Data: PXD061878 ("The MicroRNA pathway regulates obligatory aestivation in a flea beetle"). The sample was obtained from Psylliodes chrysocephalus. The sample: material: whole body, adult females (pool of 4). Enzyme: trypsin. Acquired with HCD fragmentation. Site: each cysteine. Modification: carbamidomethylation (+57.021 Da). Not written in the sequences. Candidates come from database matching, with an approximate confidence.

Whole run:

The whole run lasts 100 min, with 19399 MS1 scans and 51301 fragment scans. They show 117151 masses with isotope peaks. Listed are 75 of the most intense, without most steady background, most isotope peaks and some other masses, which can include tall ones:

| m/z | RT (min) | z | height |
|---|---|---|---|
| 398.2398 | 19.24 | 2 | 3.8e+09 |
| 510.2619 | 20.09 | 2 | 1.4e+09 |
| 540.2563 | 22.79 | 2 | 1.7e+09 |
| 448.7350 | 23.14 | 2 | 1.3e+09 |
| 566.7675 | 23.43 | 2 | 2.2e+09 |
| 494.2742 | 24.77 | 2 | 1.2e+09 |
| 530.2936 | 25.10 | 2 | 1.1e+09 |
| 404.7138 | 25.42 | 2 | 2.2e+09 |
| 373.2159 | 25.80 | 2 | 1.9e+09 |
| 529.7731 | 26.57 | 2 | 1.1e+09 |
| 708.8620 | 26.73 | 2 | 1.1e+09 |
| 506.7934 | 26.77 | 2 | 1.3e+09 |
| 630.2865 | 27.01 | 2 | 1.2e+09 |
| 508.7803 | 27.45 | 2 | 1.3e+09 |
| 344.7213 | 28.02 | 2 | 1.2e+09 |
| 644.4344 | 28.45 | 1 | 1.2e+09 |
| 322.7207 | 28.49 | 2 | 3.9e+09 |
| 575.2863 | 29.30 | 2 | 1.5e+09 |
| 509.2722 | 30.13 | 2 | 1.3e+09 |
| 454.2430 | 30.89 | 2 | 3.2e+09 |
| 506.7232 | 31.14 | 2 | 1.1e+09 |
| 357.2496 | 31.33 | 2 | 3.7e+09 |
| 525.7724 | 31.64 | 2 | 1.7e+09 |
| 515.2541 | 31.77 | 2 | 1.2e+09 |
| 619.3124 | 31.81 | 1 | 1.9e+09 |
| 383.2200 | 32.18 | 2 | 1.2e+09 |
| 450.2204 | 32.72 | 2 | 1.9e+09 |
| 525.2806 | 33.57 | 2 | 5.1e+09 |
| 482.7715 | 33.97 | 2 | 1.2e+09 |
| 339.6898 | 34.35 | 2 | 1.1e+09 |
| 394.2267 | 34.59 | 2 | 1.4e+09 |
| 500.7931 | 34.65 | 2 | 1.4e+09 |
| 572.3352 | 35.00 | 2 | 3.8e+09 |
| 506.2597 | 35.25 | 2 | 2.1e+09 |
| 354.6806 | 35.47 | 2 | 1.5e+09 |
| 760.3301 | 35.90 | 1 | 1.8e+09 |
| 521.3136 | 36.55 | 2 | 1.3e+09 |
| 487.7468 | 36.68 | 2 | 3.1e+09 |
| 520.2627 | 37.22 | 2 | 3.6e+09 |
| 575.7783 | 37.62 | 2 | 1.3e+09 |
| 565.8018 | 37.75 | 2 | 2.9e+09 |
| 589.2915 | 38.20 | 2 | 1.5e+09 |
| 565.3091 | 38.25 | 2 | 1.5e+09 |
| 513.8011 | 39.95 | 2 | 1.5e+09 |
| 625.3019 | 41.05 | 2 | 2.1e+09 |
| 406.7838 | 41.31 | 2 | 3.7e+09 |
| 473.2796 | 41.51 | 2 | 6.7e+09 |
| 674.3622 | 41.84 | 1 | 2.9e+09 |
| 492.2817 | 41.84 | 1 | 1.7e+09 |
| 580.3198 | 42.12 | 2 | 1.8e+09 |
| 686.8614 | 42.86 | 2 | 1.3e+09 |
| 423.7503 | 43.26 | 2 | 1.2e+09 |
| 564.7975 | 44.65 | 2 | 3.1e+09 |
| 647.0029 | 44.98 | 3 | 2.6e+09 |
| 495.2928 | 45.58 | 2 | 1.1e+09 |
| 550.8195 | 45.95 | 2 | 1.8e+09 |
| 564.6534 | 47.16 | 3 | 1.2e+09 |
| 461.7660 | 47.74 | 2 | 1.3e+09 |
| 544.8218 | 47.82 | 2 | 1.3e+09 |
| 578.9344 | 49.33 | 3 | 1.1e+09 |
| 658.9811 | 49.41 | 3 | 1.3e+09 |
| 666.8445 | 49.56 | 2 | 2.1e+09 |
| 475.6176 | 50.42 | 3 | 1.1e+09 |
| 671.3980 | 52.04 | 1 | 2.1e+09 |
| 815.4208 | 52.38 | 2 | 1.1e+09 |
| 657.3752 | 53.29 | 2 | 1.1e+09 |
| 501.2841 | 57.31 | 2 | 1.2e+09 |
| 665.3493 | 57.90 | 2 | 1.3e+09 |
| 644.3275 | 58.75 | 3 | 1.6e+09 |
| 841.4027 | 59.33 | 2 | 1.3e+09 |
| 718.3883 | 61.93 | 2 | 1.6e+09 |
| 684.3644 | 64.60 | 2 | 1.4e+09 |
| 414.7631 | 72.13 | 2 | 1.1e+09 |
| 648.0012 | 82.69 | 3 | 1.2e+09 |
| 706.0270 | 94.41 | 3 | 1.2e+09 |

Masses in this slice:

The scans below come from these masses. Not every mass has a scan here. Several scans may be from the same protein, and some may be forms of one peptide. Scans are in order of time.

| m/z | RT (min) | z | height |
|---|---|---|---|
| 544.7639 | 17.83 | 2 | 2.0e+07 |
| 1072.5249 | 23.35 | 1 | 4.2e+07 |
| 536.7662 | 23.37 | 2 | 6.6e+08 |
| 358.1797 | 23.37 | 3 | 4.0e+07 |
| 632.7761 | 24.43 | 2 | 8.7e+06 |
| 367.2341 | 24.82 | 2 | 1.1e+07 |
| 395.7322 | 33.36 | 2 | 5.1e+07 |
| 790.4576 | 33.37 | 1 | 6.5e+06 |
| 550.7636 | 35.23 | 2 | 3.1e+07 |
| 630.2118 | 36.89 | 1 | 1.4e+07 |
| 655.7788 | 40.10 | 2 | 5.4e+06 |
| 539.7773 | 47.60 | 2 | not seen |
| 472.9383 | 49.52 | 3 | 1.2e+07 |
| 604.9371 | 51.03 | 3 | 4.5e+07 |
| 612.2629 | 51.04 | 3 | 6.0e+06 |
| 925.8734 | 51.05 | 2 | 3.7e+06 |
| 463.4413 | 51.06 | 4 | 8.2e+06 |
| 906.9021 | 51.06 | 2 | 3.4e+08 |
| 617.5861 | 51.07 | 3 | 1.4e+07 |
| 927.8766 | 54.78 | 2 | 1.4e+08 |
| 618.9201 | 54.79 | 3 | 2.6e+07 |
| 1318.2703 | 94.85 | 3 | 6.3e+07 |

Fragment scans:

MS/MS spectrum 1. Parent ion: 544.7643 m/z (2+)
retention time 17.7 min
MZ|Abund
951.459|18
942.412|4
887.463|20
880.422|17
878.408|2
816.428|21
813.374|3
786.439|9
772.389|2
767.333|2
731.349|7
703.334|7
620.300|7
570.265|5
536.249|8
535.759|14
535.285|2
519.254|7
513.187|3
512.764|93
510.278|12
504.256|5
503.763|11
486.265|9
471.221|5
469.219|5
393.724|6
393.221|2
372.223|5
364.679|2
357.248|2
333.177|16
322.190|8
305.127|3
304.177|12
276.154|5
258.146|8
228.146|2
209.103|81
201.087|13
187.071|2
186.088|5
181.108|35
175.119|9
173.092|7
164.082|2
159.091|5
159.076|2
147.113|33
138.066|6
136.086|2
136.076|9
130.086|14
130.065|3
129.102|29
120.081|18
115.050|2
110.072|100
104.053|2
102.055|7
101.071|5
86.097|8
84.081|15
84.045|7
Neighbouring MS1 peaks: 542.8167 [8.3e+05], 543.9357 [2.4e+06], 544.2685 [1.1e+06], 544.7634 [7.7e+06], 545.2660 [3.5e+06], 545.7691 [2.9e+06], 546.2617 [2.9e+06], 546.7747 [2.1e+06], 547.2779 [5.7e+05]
Peak labels: 147.113 (y1 +K) | 276.154 (y2 +E) | 333.177 (y3 +G) | 519.254 (y4 +W) | 620.300 (y5 +T) | 767.333 (y6 +M(ox)) | 880.422 (y7 +L) | 951.459 (y8 +A) | 209.103 (b2 +HA) | 322.190 (b3 +L) | 469.219 (b4 +M(ox)) | 570.265 (b5 +T) | 813.374 (b7 +WG) | 942.412 (b8 +E) | 129.102 (y1-H2O) | 130.086 (y1-NH3) | 258.146 (y2-H2O) | 816.428 (y7-CH4SO) | 887.463 (y8-CH4SO) | 304.177 (b3-H2O) | 878.408 (b8-CH4SO) | 181.108 (a2) | 512.764 (prec-CH4SO++) | 535.759 (prec-H2O++) | 536.249 (prec-NH3++) | 159.076 (internal-GE-CO) | 187.071 (internal-GE) | 84.045 (imm E-H2O) | 84.081 (imm K-NH3) | 86.097 (imm L/I) | 102.055 (imm E) | 104.053 (imm M) | 110.072 (imm H) | 159.091 (imm W)
Candidates, best first:
  HALM(ox)TWGEK, probability 0.99
From: EF-hand domain-containing protein (PSYICH_LOCUS14767, A0A9P0D530)

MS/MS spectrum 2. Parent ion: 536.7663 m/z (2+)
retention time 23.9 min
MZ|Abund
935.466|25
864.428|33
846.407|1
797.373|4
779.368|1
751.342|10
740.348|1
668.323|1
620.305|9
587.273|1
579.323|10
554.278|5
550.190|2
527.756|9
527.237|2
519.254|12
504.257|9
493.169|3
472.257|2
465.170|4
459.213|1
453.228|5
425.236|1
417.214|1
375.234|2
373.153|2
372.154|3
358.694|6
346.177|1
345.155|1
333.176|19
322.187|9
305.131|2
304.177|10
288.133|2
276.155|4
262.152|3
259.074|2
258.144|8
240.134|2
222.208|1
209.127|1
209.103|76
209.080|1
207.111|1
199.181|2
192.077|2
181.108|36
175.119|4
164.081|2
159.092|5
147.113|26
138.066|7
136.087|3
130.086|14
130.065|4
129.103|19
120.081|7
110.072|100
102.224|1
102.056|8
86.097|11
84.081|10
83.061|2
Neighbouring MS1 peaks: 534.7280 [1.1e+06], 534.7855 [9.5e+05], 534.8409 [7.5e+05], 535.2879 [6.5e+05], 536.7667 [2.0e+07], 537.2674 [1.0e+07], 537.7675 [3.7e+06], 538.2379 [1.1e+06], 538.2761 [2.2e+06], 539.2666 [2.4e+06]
Relative to scan 1, this peptide measures about 16.00 Da lighter. The peaks in common include scan 1's b2, b3, y1, y2, y3, y4 and y5. Moved by the same mass: that scan's b4 to 453.228, b5 to 554.278, b7 to 797.373, y6 to 751.342, y7 to 864.428.
Peak labels: 147.113 (y1 +K) | 276.155 (y2 +E) | 333.176 (y3 +G) | 519.254 (y4 +W) | 620.305 (y5 +T) | 751.342 (y6 +M) | 864.428 (y7 +L) | 935.466 (y8 +A) | 209.103 (b2 +HA) | 322.187 (b3 +L) | 453.228 (b4 +M) | 554.278 (b5 +T) | 740.348 (b6 +W) | 797.373 (b7 +G) | 129.103 (y1-H2O) | 130.086 (y1-NH3) | 258.144 (y2-H2O) | 304.177 (b3-H2O) | 779.368 (b7-H2O) | 181.108 (a2) | 425.236 (a4) | 527.756 (prec-H2O++) | 288.133 (internal-TW) | 345.155 (internal-TWG) | 346.177 (internal-LMT) | 373.153 (internal-WGE) | 417.214 (internal-ALMT) | 84.081 (imm K-NH3) | 86.097 (imm L/I) | 102.056 (imm E) | 110.072 (imm H) | 159.092 (imm W)
Candidates, best first:
  HALMTWGEK, probability 0.99
From: EF-hand domain-containing protein (PSYICH_LOCUS14767, A0A9P0D530)

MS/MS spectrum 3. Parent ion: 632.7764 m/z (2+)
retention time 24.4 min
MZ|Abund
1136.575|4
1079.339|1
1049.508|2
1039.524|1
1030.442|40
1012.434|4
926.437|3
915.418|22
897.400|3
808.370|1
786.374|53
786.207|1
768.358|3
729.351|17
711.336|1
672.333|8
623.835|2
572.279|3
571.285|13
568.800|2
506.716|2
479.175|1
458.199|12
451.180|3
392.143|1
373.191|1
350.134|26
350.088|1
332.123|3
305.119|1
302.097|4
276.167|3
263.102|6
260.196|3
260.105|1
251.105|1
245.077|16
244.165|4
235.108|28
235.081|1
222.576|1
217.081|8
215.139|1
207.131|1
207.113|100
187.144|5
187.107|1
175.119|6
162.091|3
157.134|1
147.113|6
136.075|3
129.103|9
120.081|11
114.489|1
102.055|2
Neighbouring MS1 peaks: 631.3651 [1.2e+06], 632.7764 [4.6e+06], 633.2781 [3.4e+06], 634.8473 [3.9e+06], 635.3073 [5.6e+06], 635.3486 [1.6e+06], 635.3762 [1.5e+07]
Peak labels: 175.119 (y1 +R) | 458.199 (y4 +D(-h2o)GE) | 571.285 (y5 +I) | 672.333 (y6 +T) | 729.351 (y7 +G) | 786.374 (y8 +G) | 915.418 (y9 +E) | 1030.442 (y10 +D) | 235.108 (b2 +SF) | 350.134 (b3 +D) | 479.175 (b4 +E) | 711.336 (y7-H2O) | 768.358 (y8-H2O) | 897.400 (y9-H2O) | 1012.434 (y10-H2O) | 506.716 (y10-H2O++) | 332.123 (b3-H2O) | 207.113 (a2) | 451.180 (a4) | 187.144 (internal-TI-CO) | 215.139 (internal-TI) | 217.081 (internal-DE-CO) | 245.077 (internal-DE) | 263.102 (internal-FD) | 302.097 (internal-DEG) | 392.143 (internal-FDE) | 102.055 (imm E) | 120.081 (imm F)
Candidates, best first:
  SFDEGGTID(-h2o)GER, probability 0.75
  SFDEGGTIDGE(-h2o)R, probability 0.15
From: EF-hand domain-containing protein (PSYICH_LOCUS14767, A0A9P0D530)

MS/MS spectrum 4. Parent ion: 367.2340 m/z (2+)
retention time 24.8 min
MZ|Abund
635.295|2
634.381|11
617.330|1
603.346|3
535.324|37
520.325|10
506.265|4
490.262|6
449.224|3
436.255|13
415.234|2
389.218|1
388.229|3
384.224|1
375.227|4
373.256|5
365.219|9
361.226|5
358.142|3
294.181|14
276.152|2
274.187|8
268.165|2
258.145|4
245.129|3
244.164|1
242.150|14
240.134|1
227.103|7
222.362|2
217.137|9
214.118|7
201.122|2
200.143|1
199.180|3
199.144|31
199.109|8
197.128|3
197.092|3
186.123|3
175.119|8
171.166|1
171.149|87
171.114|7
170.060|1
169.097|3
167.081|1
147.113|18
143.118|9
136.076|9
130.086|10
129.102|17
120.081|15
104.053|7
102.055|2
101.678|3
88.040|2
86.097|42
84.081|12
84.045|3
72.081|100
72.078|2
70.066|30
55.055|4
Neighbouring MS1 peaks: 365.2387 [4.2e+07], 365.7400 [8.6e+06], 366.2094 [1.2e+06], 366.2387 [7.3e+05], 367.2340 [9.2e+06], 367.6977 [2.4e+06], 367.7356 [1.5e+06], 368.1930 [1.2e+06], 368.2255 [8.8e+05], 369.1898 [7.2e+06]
Peak labels: 147.113 (y1 +K) | 294.181 (y2 +F) | 365.219 (y3 +A) | 436.255 (y4 +A) | 535.324 (y5 +V) | 268.165 (y5++) | 199.144 (b2 +VV) | 129.102 (y1-H2O) | 130.086 (y1-NH3) | 171.149 (a2) | 143.118 (internal-VA-CO) | 171.114 (internal-VA) | 242.150 (internal-VAA) | 389.218 (internal-VAAF) | 72.081 (imm V) | 84.081 (imm K-NH3) | 120.081 (imm F)
Candidates, best first:
  VVVAAFK, probability 0.99
From: EF-hand domain-containing protein (PSYICH_LOCUS14767, A0A9P0D530)

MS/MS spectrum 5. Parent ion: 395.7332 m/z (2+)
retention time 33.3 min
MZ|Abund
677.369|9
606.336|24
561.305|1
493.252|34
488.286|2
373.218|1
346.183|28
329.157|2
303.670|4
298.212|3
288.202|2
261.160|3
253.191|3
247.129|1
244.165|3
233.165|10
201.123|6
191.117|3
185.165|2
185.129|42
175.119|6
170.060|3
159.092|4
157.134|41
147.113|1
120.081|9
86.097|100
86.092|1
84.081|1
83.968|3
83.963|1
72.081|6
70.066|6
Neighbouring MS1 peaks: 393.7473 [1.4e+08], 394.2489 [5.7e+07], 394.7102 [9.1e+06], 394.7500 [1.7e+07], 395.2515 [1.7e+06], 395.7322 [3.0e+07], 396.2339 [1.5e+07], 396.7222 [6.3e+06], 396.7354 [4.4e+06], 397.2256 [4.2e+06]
Peak labels: 175.119 (y1 +R) | 346.183 (y3 +GN) | 493.252 (y4 +F) | 247.129 (y4++) | 606.336 (y5 +L) | 303.670 (y5++) | 677.369 (y6 +A) | 185.129 (b2 +LA) | 298.212 (b3 +L) | 329.157 (y3-NH3) | 157.134 (a2) | 233.165 (internal-LF-CO) | 261.160 (internal-LF) | 86.097 (imm L/I) | 120.081 (imm F)
Candidates, best first:
  LALFGNR, probability 0.98
From: EF-hand domain-containing protein (PSYICH_LOCUS14767, A0A9P0D530)

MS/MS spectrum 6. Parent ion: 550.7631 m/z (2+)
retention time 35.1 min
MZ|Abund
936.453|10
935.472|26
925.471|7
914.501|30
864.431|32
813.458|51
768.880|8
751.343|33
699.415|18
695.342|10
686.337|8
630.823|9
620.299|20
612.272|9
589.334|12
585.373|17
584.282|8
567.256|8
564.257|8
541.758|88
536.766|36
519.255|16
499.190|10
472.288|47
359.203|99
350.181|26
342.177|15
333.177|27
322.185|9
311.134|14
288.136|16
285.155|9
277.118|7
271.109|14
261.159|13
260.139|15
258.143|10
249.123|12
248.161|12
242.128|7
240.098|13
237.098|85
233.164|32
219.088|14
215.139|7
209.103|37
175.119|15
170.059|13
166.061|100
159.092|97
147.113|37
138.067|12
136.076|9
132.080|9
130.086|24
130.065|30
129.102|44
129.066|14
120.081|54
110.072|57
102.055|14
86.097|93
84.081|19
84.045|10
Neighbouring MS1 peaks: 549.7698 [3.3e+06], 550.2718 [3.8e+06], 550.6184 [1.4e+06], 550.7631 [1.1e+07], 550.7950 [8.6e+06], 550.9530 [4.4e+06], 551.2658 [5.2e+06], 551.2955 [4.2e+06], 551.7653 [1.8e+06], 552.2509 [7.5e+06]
Against scan 2, the neutral mass is about 27.99 Da heavier. Shared peaks include that scan's y1, y3, y4, y5, y6, y7 and y8. Moved by the same mass: that scan's b2 to 237.098, b3 to 350.181.
Peak labels: 147.113 (y1 +K) | 333.177 (y3 +GE) | 519.255 (y4 +W) | 620.299 (y5 +T) | 751.343 (y6 +M) | 864.431 (y7 +L) | 935.472 (y8 +A) | 166.061 (b1 +(fo)-H) | 237.098 (b2 +A) | 350.181 (b3 +L) | 129.102 (y1-H2O) | 130.086 (y1-NH3) | 258.143 (y2-H2O) | 219.088 (b2-H2O) | 564.257 (b5-H2O) | 138.067 (a1) | 209.103 (a2) | 322.185 (a3) | 541.758 (prec-H2O++) | 260.139 (internal-TW-CO) | 288.136 (internal-TW) | 84.045 (imm E-H2O) | 84.081 (imm K-NH3) | 86.097 (imm L/I) | 102.055 (imm E) | 110.072 (imm H) | 159.092 (imm W)
Candidates, best first:
  (fo)-HALMTWGEK, probability 0.90
From: EF-hand domain-containing protein (PSYICH_LOCUS14767, A0A9P0D530)

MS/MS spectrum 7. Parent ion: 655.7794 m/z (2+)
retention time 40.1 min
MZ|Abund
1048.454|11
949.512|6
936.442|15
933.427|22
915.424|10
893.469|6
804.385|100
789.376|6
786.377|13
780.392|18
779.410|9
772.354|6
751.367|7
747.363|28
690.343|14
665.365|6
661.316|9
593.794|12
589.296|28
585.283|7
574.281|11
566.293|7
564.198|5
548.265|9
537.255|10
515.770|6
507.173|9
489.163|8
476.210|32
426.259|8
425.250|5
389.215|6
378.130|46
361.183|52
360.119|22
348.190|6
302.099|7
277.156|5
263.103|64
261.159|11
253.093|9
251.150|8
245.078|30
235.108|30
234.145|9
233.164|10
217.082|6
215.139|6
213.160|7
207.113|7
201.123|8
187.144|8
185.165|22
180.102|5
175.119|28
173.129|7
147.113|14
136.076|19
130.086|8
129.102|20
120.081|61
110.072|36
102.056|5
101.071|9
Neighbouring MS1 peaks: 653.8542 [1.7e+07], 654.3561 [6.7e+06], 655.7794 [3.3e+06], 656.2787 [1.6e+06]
Peak labels: 175.119 (y1 +R) | 361.183 (y3 +GE) | 476.210 (y4 +D) | 589.296 (y5 +I) | 690.343 (y6 +T) | 747.363 (y7 +G) | 804.385 (y8 +G) | 933.427 (y9 +E) | 1048.454 (y10 +D) | 263.103 (b2 +S(fo)F) | 378.130 (b3 +D) | 507.173 (b4 +E) | 564.198 (b5 +G) | 786.377 (y8-H2O) | 915.424 (y9-H2O) | 360.119 (b3-H2O) | 489.163 (b4-H2O) | 235.108 (a2) | 187.144 (internal-TI-CO) | 215.139 (internal-TI) | 217.082 (internal-DE-CO) | 245.078 (internal-DE) | 302.099 (internal-DEG) | 102.056 (imm E) | 120.081 (imm F)
Candidates, best first:
  S(fo)FDEGGTIDGER, probability 0.70
  (fo)-SFDEGGTIDGER, probability 0.20
From: EF-hand domain-containing protein (PSYICH_LOCUS14767, A0A9P0D530)

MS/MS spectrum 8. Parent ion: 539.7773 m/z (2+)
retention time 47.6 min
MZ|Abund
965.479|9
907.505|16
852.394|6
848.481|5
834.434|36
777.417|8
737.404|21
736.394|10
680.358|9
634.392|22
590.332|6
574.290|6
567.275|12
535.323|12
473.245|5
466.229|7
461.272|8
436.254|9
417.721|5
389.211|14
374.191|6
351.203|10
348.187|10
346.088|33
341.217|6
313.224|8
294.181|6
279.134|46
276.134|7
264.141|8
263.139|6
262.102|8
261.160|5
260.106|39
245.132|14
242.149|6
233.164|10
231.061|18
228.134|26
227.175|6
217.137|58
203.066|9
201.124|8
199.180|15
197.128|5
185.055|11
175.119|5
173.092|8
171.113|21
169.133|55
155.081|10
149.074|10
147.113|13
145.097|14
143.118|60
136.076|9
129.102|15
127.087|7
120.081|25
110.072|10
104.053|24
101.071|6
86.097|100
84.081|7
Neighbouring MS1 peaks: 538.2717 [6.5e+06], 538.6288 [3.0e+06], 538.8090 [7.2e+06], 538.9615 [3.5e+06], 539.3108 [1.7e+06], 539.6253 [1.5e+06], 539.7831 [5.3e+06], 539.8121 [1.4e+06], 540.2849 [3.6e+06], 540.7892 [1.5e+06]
Relative to scan 4, the neutral mass is about 345.09 Da heavier. Shared peaks include that scan's y1, y2, y4 and y5.
Peak labels: 147.113 (y1 +K) | 294.181 (y2 +F) | 436.254 (y4 +AA) | 535.323 (y5 +V) | 634.392 (y6 +V) | 848.481 (y8 +DV) | 231.061 (b2 +DD) | 346.088 (b3 +D) | 129.102 (y1-H2O) | 203.066 (a2) | 84.081 (imm K-NH3) | 120.081 (imm F)
Candidates, best first:
  DDDVVVAAFK, probability 0.95
From: EF-hand domain-containing protein (PSYICH_LOCUS14767, A0A9P0D530)

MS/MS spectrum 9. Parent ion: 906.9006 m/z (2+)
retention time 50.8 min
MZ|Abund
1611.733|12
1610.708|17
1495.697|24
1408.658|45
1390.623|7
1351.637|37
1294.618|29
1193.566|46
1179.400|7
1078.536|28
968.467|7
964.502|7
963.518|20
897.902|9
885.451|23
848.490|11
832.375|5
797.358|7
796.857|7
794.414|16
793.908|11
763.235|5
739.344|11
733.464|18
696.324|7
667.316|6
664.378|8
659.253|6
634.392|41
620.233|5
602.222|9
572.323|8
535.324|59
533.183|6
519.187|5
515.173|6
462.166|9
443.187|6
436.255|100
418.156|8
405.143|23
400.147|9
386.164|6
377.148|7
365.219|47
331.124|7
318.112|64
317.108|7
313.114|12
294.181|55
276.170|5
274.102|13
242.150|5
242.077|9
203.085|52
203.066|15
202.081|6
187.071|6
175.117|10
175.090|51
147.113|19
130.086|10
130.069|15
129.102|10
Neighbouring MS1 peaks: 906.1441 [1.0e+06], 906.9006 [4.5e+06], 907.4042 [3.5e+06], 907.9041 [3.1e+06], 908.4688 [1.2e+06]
Compared with scan 8, the neutral mass is about 734.25 Da heavier. Shared peaks include that scan's y1, y2, y4, y5, y6 and y8.
Peak labels: 147.113 (y1 +K) | 294.181 (y2 +F) | 365.219 (y3 +A) | 436.255 (y4 +A) | 535.324 (y5 +V) | 634.392 (y6 +V) | 733.464 (y7 +V) | 848.490 (y8 +D) | 963.518 (y9 +D) | 1078.536 (y10 +D) | 1193.566 (y11 +D) | 1294.618 (y12 +T) | 1351.637 (y13 +G) | 1408.658 (y14 +G) | 1495.697 (y15 +S) | 1610.708 (y16 +D) | 203.085 (b2 +MA) | 318.112 (b3 +D) | 405.143 (b4 +S) | 462.166 (b5 +G) | 519.187 (b6 +G) | 620.233 (b7 +T) | 1179.400 (b12) | 129.102 (y1-H2O) | 130.086 (y1-NH3) | 276.170 (y2-H2O) | 667.316 (y13-H2O++) | 696.324 (y14-NH3++) | 739.344 (y15-H2O++) | 796.857 (y16-H2O++) | 832.375 (y17-H2O++) | 602.222 (b7-H2O) | 175.090 (a2) | 377.148 (a4) | 897.902 (prec-H2O++) | 187.071 (internal-AD) | 202.081 (internal-SGG) | 203.066 (internal-DS) | 242.150 (internal-VAA) | 274.102 (internal-ADS) | 317.108 (internal-DSGG) | 331.124 (internal-ADSG) | 797.358 (y16-H2O++ isotope)
Candidates, best first:
  MADSGGTDDDDVVVAAFK, probability 0.99
From: EF-hand domain-containing protein (PSYICH_LOCUS14767, A0A9P0D530)

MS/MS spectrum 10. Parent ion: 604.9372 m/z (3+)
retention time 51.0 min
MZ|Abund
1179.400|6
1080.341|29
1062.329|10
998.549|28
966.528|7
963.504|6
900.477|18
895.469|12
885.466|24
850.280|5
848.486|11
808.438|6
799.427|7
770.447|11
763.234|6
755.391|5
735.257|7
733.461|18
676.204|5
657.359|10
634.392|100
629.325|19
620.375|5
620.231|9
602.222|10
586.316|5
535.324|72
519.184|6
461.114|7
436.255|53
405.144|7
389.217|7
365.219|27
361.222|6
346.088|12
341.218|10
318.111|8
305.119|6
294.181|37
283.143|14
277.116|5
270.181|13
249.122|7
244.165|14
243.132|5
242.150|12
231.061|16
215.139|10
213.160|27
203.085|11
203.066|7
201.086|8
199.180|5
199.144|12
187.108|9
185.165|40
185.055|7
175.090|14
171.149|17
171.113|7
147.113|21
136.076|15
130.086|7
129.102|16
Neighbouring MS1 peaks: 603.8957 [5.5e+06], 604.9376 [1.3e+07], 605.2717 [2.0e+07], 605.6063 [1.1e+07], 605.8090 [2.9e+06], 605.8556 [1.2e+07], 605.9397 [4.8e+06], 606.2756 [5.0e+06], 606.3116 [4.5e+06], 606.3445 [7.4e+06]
Same neutral mass as scan 9, in a different charge state and at about the same time. Shared peaks include that scan's y2, y3, y4, y5, y6, y7, y8 and y9.
Peak labels: 147.113 (y1 +K) | 294.181 (y2 +F) | 365.219 (y3 +A) | 436.255 (y4 +A) | 535.324 (y5 +V) | 634.392 (y6 +V) | 733.461 (y7 +V) | 848.486 (y8 +D) | 963.504 (y9 +D) | 203.085 (b2 +MA) | 318.111 (b3 +D) | 405.144 (b4 +S) | 519.184 (b6 +GG) | 620.231 (b7 +T) | 735.257 (b8 +D) | 850.280 (b9 +D) | 1080.341 (b11 +DD) | 1179.400 (b12 +V) | 129.102 (y1-H2O) | 130.086 (y1-NH3) | 602.222 (b7-H2O) | 1062.329 (b11-H2O) | 175.090 (a2) | 171.113 (internal-VA) | 171.149 (internal-VV-CO) | 185.055 (internal-DS-H2O) | 199.144 (internal-VV) | 203.066 (internal-DS) | 231.061 (internal-DD) | 242.150 (internal-VAA) | 270.181 (internal-VVA) | 341.218 (internal-VVAA) | 346.088 (internal-DDD) | 389.217 (internal-VAAF) | 461.114 (internal-DDDD)
Candidates, best first:
  MADSGGTDDDDVVVAAFK, probability 0.99
From: EF-hand domain-containing protein (PSYICH_LOCUS14767, A0A9P0D530)
Probably mixed in: VLIDLAENVPK, charge 2, m/z 605.86; its peaks: 213.160 (b2) | 244.165 (y2) | 586.316 (y5) | 657.359 (y6) | 885.466 (y8) | 998.549 (y9)

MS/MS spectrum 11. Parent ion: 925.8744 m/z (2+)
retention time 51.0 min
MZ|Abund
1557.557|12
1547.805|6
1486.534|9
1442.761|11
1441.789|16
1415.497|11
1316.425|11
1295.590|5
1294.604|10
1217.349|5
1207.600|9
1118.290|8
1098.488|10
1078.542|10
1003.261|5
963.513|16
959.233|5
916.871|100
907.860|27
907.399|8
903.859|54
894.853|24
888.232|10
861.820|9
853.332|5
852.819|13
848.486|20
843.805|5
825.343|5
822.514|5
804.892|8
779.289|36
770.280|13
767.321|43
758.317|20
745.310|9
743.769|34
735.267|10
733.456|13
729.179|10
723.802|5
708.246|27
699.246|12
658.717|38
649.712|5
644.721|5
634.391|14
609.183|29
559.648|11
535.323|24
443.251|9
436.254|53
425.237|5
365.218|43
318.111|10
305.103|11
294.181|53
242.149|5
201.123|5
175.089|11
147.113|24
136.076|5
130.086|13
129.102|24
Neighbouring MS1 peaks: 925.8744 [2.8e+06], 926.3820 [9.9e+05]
Against scan 10, this peptide measures about 37.94 Da heavier. Recurring here: that scan's y2, y3, y4, y5, y6, y7, y8 and y9. Moved by the same mass: scan 10's b9 to 888.232, b11 to 1118.290, b12 to 1217.349.
Peak labels: 147.113 (y1 +K) | 294.181 (y2 +F) | 365.218 (y3 +A) | 436.254 (y4 +A) | 535.323 (y5 +V) | 634.391 (y6 +V) | 733.456 (y7 +V) | 848.486 (y8 +D) | 963.513 (y9 +D) | 723.802 (y14++) | 767.321 (y15++ +S) | 318.111 (b3 +MAD) | 735.267 (b8) | 888.232 (b9 +D(ca)) | 1003.261 (b10 +D) | 1118.290 (b11 +D) | 1217.349 (b12 +V) | 1316.425 (b13 +V) | 1415.497 (b14 +V) | 1486.534 (b15 +A) | 1557.557 (b16 +A) | 129.102 (y1-H2O) | 130.086 (y1-NH3) | 758.317 (y15-H2O++) | 175.089 (a2) | 916.871 (prec-H2O++) | 242.149 (internal-VAA)
Candidates, best first:
  MADSGGTDDDDVVVAAFK, carrying a calcium ion in place of two protons (+37.947 Da) at an undetermined site, probability 0.90
From: EF-hand domain-containing protein (PSYICH_LOCUS14767, A0A9P0D530)

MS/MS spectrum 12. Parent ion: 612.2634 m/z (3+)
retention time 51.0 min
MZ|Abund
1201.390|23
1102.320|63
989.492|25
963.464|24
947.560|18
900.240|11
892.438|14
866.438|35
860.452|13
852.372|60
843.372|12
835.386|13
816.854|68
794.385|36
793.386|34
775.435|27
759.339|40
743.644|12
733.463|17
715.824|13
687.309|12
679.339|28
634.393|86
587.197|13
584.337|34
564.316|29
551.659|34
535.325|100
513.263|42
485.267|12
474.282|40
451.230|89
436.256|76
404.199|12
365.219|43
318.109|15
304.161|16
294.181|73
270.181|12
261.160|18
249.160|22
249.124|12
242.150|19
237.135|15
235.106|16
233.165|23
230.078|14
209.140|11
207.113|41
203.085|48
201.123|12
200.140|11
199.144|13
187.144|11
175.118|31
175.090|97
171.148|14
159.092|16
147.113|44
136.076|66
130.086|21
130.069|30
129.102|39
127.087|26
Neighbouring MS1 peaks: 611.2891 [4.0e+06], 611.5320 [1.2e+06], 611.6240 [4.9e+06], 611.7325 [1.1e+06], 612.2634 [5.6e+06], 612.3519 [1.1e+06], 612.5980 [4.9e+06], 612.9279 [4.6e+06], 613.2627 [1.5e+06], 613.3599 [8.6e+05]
Compared with scan 10, this peptide measures about 21.98 Da heavier. The peaks in common include that scan's b3, y1, y2, y3, y4, y5, y6 and y7. Shifted by that mass: that scan's b11 to 1102.320, b12 to 1201.390.
Peak labels: 147.113 (y1 +K) | 294.181 (y2 +F) | 365.219 (y3 +A) | 436.256 (y4 +A) | 535.325 (y5 +V) | 634.393 (y6 +V) | 733.463 (y7 +V) | 687.309 (y13++) | 715.824 (y14++ +G) | 759.339 (y15++ +S) | 816.854 (y16++ +D) | 852.372 (y17++ +A) | 203.085 (b2 +MA) | 318.109 (b3 +D) | 1102.320 (b11) | 1201.390 (b12 +V) | 129.102 (y1-H2O) | 130.086 (y1-NH3) | 843.372 (y17-H2O++) | 175.090 (a2) | 171.148 (internal-VV-CO) | 199.144 (internal-VV) | 242.150 (internal-VAA) | 270.181 (internal-VVA)
Candidates, best first:
  MADSGGTDDDDVVVAAFK, carrying a sodium ion in place of a proton (+21.982 Da) at an undetermined site, probability 0.90
From: EF-hand domain-containing protein (PSYICH_LOCUS14767, A0A9P0D530)

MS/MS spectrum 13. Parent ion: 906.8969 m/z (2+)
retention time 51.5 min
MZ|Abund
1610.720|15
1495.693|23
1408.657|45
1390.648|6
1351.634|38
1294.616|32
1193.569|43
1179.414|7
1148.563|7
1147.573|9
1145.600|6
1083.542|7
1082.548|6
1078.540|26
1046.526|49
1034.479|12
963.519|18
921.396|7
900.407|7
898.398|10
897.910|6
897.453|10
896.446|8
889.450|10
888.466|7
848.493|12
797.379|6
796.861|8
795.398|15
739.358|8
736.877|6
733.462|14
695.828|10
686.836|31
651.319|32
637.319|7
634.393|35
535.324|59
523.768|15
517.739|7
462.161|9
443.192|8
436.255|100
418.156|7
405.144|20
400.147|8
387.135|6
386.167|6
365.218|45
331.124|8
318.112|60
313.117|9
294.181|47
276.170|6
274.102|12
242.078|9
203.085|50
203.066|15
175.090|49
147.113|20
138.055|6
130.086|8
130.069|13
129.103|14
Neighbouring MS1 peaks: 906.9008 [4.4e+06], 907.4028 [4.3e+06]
Same precursor as scan 9. Recurring here: scan 9's y9, y10, y11, y12, y13, y14, y15 and y16.
Peak labels: 147.113 (y1 +K) | 294.181 (y2 +F) | 365.218 (y3 +A) | 436.255 (y4 +A) | 535.324 (y5 +V) | 634.393 (y6 +V) | 733.462 (y7 +V) | 848.493 (y8 +D) | 963.519 (y9 +D) | 1078.540 (y10 +D) | 1193.569 (y11 +D) | 1294.616 (y12 +T) | 1351.634 (y13 +G) | 1408.657 (y14 +G) | 1495.693 (y15 +S) | 1610.720 (y16 +D) | 203.085 (b2 +MA) | 318.112 (b3 +D) | 405.144 (b4 +S) | 462.161 (b5 +G) | 1179.414 (b12) | 129.103 (y1-H2O) | 130.086 (y1-NH3) | 276.170 (y2-H2O) | 1390.648 (y14-H2O) | 695.828 (y14-H2O++) | 796.861 (y16-H2O++) | 387.135 (b4-H2O) | 175.090 (a2) | 203.066 (internal-DS) | 274.102 (internal-ADS) | 331.124 (internal-ADSG)
Candidates, best first:
  MADSGGTDDDDVVVAAFK, probability 0.90
From: EF-hand domain-containing protein (PSYICH_LOCUS14767, A0A9P0D530)

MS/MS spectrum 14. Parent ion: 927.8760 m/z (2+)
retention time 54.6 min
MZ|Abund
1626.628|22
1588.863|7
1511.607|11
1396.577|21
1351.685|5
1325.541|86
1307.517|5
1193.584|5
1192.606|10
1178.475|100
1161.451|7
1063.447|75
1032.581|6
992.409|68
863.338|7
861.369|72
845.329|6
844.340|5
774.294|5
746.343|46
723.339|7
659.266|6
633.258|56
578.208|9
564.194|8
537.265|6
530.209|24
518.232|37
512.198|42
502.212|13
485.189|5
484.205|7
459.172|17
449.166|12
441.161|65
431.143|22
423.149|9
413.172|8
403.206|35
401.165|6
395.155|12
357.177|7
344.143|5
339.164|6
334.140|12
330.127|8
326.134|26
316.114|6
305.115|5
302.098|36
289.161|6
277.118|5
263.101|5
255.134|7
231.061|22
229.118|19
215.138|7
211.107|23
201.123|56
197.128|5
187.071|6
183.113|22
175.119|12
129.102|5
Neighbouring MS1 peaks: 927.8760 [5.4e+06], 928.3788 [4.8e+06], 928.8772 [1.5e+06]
Peak labels: 175.119 (y1 +R) | 289.161 (y2 +N) | 403.206 (y3 +N) | 518.232 (y4 +D) | 633.258 (y5 +D) | 746.343 (y6 +I) | 861.369 (y7 +D) | 992.409 (y8 +M) | 1063.447 (y9 +A) | 1178.475 (y10 +D) | 1325.541 (y11 +F) | 1396.577 (y12 +A) | 1511.607 (y13 +D) | 1626.628 (y14 +D) | 229.118 (b2 +EV) | 344.143 (b3 +D) | 459.172 (b4 +D) | 530.209 (b5 +A) | 863.338 (b8 +FDA) | 844.340 (y7-NH3) | 1161.451 (y10-NH3) | 211.107 (b2-H2O) | 326.134 (b3-H2O) | 441.161 (b4-H2O) | 512.198 (b5-H2O) | 659.266 (b6-H2O) | 774.294 (b7-H2O) | 845.329 (b8-H2O) | 201.123 (a2) | 502.212 (a5) | 187.071 (internal-DA) | 231.061 (internal-DD) | 263.101 (internal-FD) | 302.098 (internal-DDA) | 330.127 (internal-VDD) | 334.140 (internal-DAF) | 401.165 (internal-VDDA) | 449.166 (internal-DDAF)
Candidates, best first:
  EVDDAFDAMDIDDNNR, probability 0.99
From: EF-hand domain-containing protein (PSYICH_LOCUS14767, A0A9P0D530)

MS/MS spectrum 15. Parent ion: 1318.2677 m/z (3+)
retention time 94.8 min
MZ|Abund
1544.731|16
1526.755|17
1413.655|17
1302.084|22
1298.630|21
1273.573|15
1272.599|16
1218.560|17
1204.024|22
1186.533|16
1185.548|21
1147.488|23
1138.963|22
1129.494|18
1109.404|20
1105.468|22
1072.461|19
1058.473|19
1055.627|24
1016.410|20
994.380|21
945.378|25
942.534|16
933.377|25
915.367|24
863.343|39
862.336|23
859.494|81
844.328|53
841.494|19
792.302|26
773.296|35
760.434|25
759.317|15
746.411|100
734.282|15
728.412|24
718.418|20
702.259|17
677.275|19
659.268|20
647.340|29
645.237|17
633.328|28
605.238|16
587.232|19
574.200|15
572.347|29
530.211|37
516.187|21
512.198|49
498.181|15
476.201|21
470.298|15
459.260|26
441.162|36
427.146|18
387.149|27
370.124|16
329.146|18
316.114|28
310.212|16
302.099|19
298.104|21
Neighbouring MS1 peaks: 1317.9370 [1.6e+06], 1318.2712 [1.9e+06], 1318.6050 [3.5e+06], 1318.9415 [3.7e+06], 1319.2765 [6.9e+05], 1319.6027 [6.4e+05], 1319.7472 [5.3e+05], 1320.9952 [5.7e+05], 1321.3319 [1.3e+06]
Peak labels: 476.201 (y5) | 605.238 (y6 +E) | 734.282 (y7 +E) | 862.336 (y8 +Q) | 933.377 (y9 +A) | 1105.468 (y11 +TA) | 1218.560 (y12 +L) | 530.211 (b5) | 677.275 (b6 +F) | 792.302 (b7 +D) | 863.343 (b8 +A) | 994.380 (b9 +M) | 1109.404 (b10 +D) | 1147.488 (b21++) | 1204.024 (b22++ +L) | 329.146 (y4-H2O) | 587.232 (y6-H2O) | 844.328 (y8-H2O) | 915.367 (y9-H2O) | 441.162 (b4-H2O) | 512.198 (b5-H2O) | 659.268 (b6-H2O) | 1138.963 (b21-NH3++) | 1302.084 (b24-H2O++) | 298.104 (internal-EEG-H2O) | 302.099 (internal-DDA) | 316.114 (internal-EEG) | 387.149 (internal-QEE)
Candidates, best first:
  EVDDAFDAMDIDDNNRIDTGALITLLTAAQEEEGEAA via the M+1 peak, probability 0.85
From: EF-hand domain-containing protein (PSYICH_LOCUS14767, A0A9P0D530)

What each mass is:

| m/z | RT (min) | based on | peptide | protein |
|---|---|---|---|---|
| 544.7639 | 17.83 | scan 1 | HALM(ox)TWGEK | EF-hand domain-containing protein (A0A9P0D530) |
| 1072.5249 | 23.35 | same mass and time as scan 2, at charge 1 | HALMTWGEK | EF-hand domain-containing protein (A0A9P0D530) |
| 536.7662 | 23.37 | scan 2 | HALMTWGEK | EF-hand domain-containing protein (A0A9P0D530) |
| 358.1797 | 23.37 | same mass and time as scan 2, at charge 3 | HALMTWGEK | EF-hand domain-containing protein (A0A9P0D530) |
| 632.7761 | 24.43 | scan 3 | SFDEGGTID(-h2o)GER (site uncertain) | EF-hand domain-containing protein (A0A9P0D530) |
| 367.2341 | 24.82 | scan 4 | VVVAAFK | EF-hand domain-containing protein (A0A9P0D530) |
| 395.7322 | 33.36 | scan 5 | LALFGNR | EF-hand domain-containing protein (A0A9P0D530) |
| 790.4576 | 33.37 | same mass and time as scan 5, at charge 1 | LALFGNR | EF-hand domain-containing protein (A0A9P0D530) |
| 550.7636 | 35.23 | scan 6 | (fo)-HALMTWGEK | EF-hand domain-containing protein (A0A9P0D530) |
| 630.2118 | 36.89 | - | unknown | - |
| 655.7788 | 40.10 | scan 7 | S(fo)FDEGGTIDGER (site uncertain) | EF-hand domain-containing protein (A0A9P0D530) |
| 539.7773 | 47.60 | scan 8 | DDDVVVAAFK | EF-hand domain-containing protein (A0A9P0D530) |
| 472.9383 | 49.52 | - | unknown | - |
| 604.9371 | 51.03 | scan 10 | MADSGGTDDDDVVVAAFK | EF-hand domain-containing protein (A0A9P0D530) |
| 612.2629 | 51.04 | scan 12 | MADSGGTDDDDVVVAAFK + a sodium ion in place of a proton (+21.982 Da) (site open) | EF-hand domain-containing protein (A0A9P0D530) |
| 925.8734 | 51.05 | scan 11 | MADSGGTDDDDVVVAAFK, carrying a calcium ion in place of two protons (+37.947 Da) at an undetermined site | EF-hand domain-containing protein (A0A9P0D530) |
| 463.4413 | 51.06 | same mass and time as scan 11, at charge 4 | MADSGGTDDDDVVVAAFK plus a calcium ion in place of two protons (+37.947 Da), site not determined | EF-hand domain-containing protein (A0A9P0D530) |
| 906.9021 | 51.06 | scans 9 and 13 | MADSGGTDDDDVVVAAFK | EF-hand domain-containing protein (A0A9P0D530) |
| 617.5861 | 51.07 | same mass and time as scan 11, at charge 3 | MADSGGTDDDDVVVAAFK plus a calcium ion in place of two protons (+37.947 Da), site not determined | EF-hand domain-containing protein (A0A9P0D530) |
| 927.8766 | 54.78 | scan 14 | EVDDAFDAMDIDDNNR | EF-hand domain-containing protein (A0A9P0D530) |
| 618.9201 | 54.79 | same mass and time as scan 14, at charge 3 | EVDDAFDAMDIDDNNR | EF-hand domain-containing protein (A0A9P0D530) |
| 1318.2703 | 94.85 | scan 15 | EVDDAFDAMDIDDNNRIDTGALITLLTAAQEEEGEAA via the M+1 peak | EF-hand domain-containing protein (A0A9P0D530) |

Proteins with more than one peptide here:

- Scans 1, 2, 3, 4, 5, 6, 7, 8, 9, 10, 11, 12, 13, 14 and 15: 8 peptides of EF-hand domain-containing protein (PSYICH_LOCUS14767, A0A9P0D530). These scans cover residues 110-146, 149-157 and 162-198 of its 198 residues.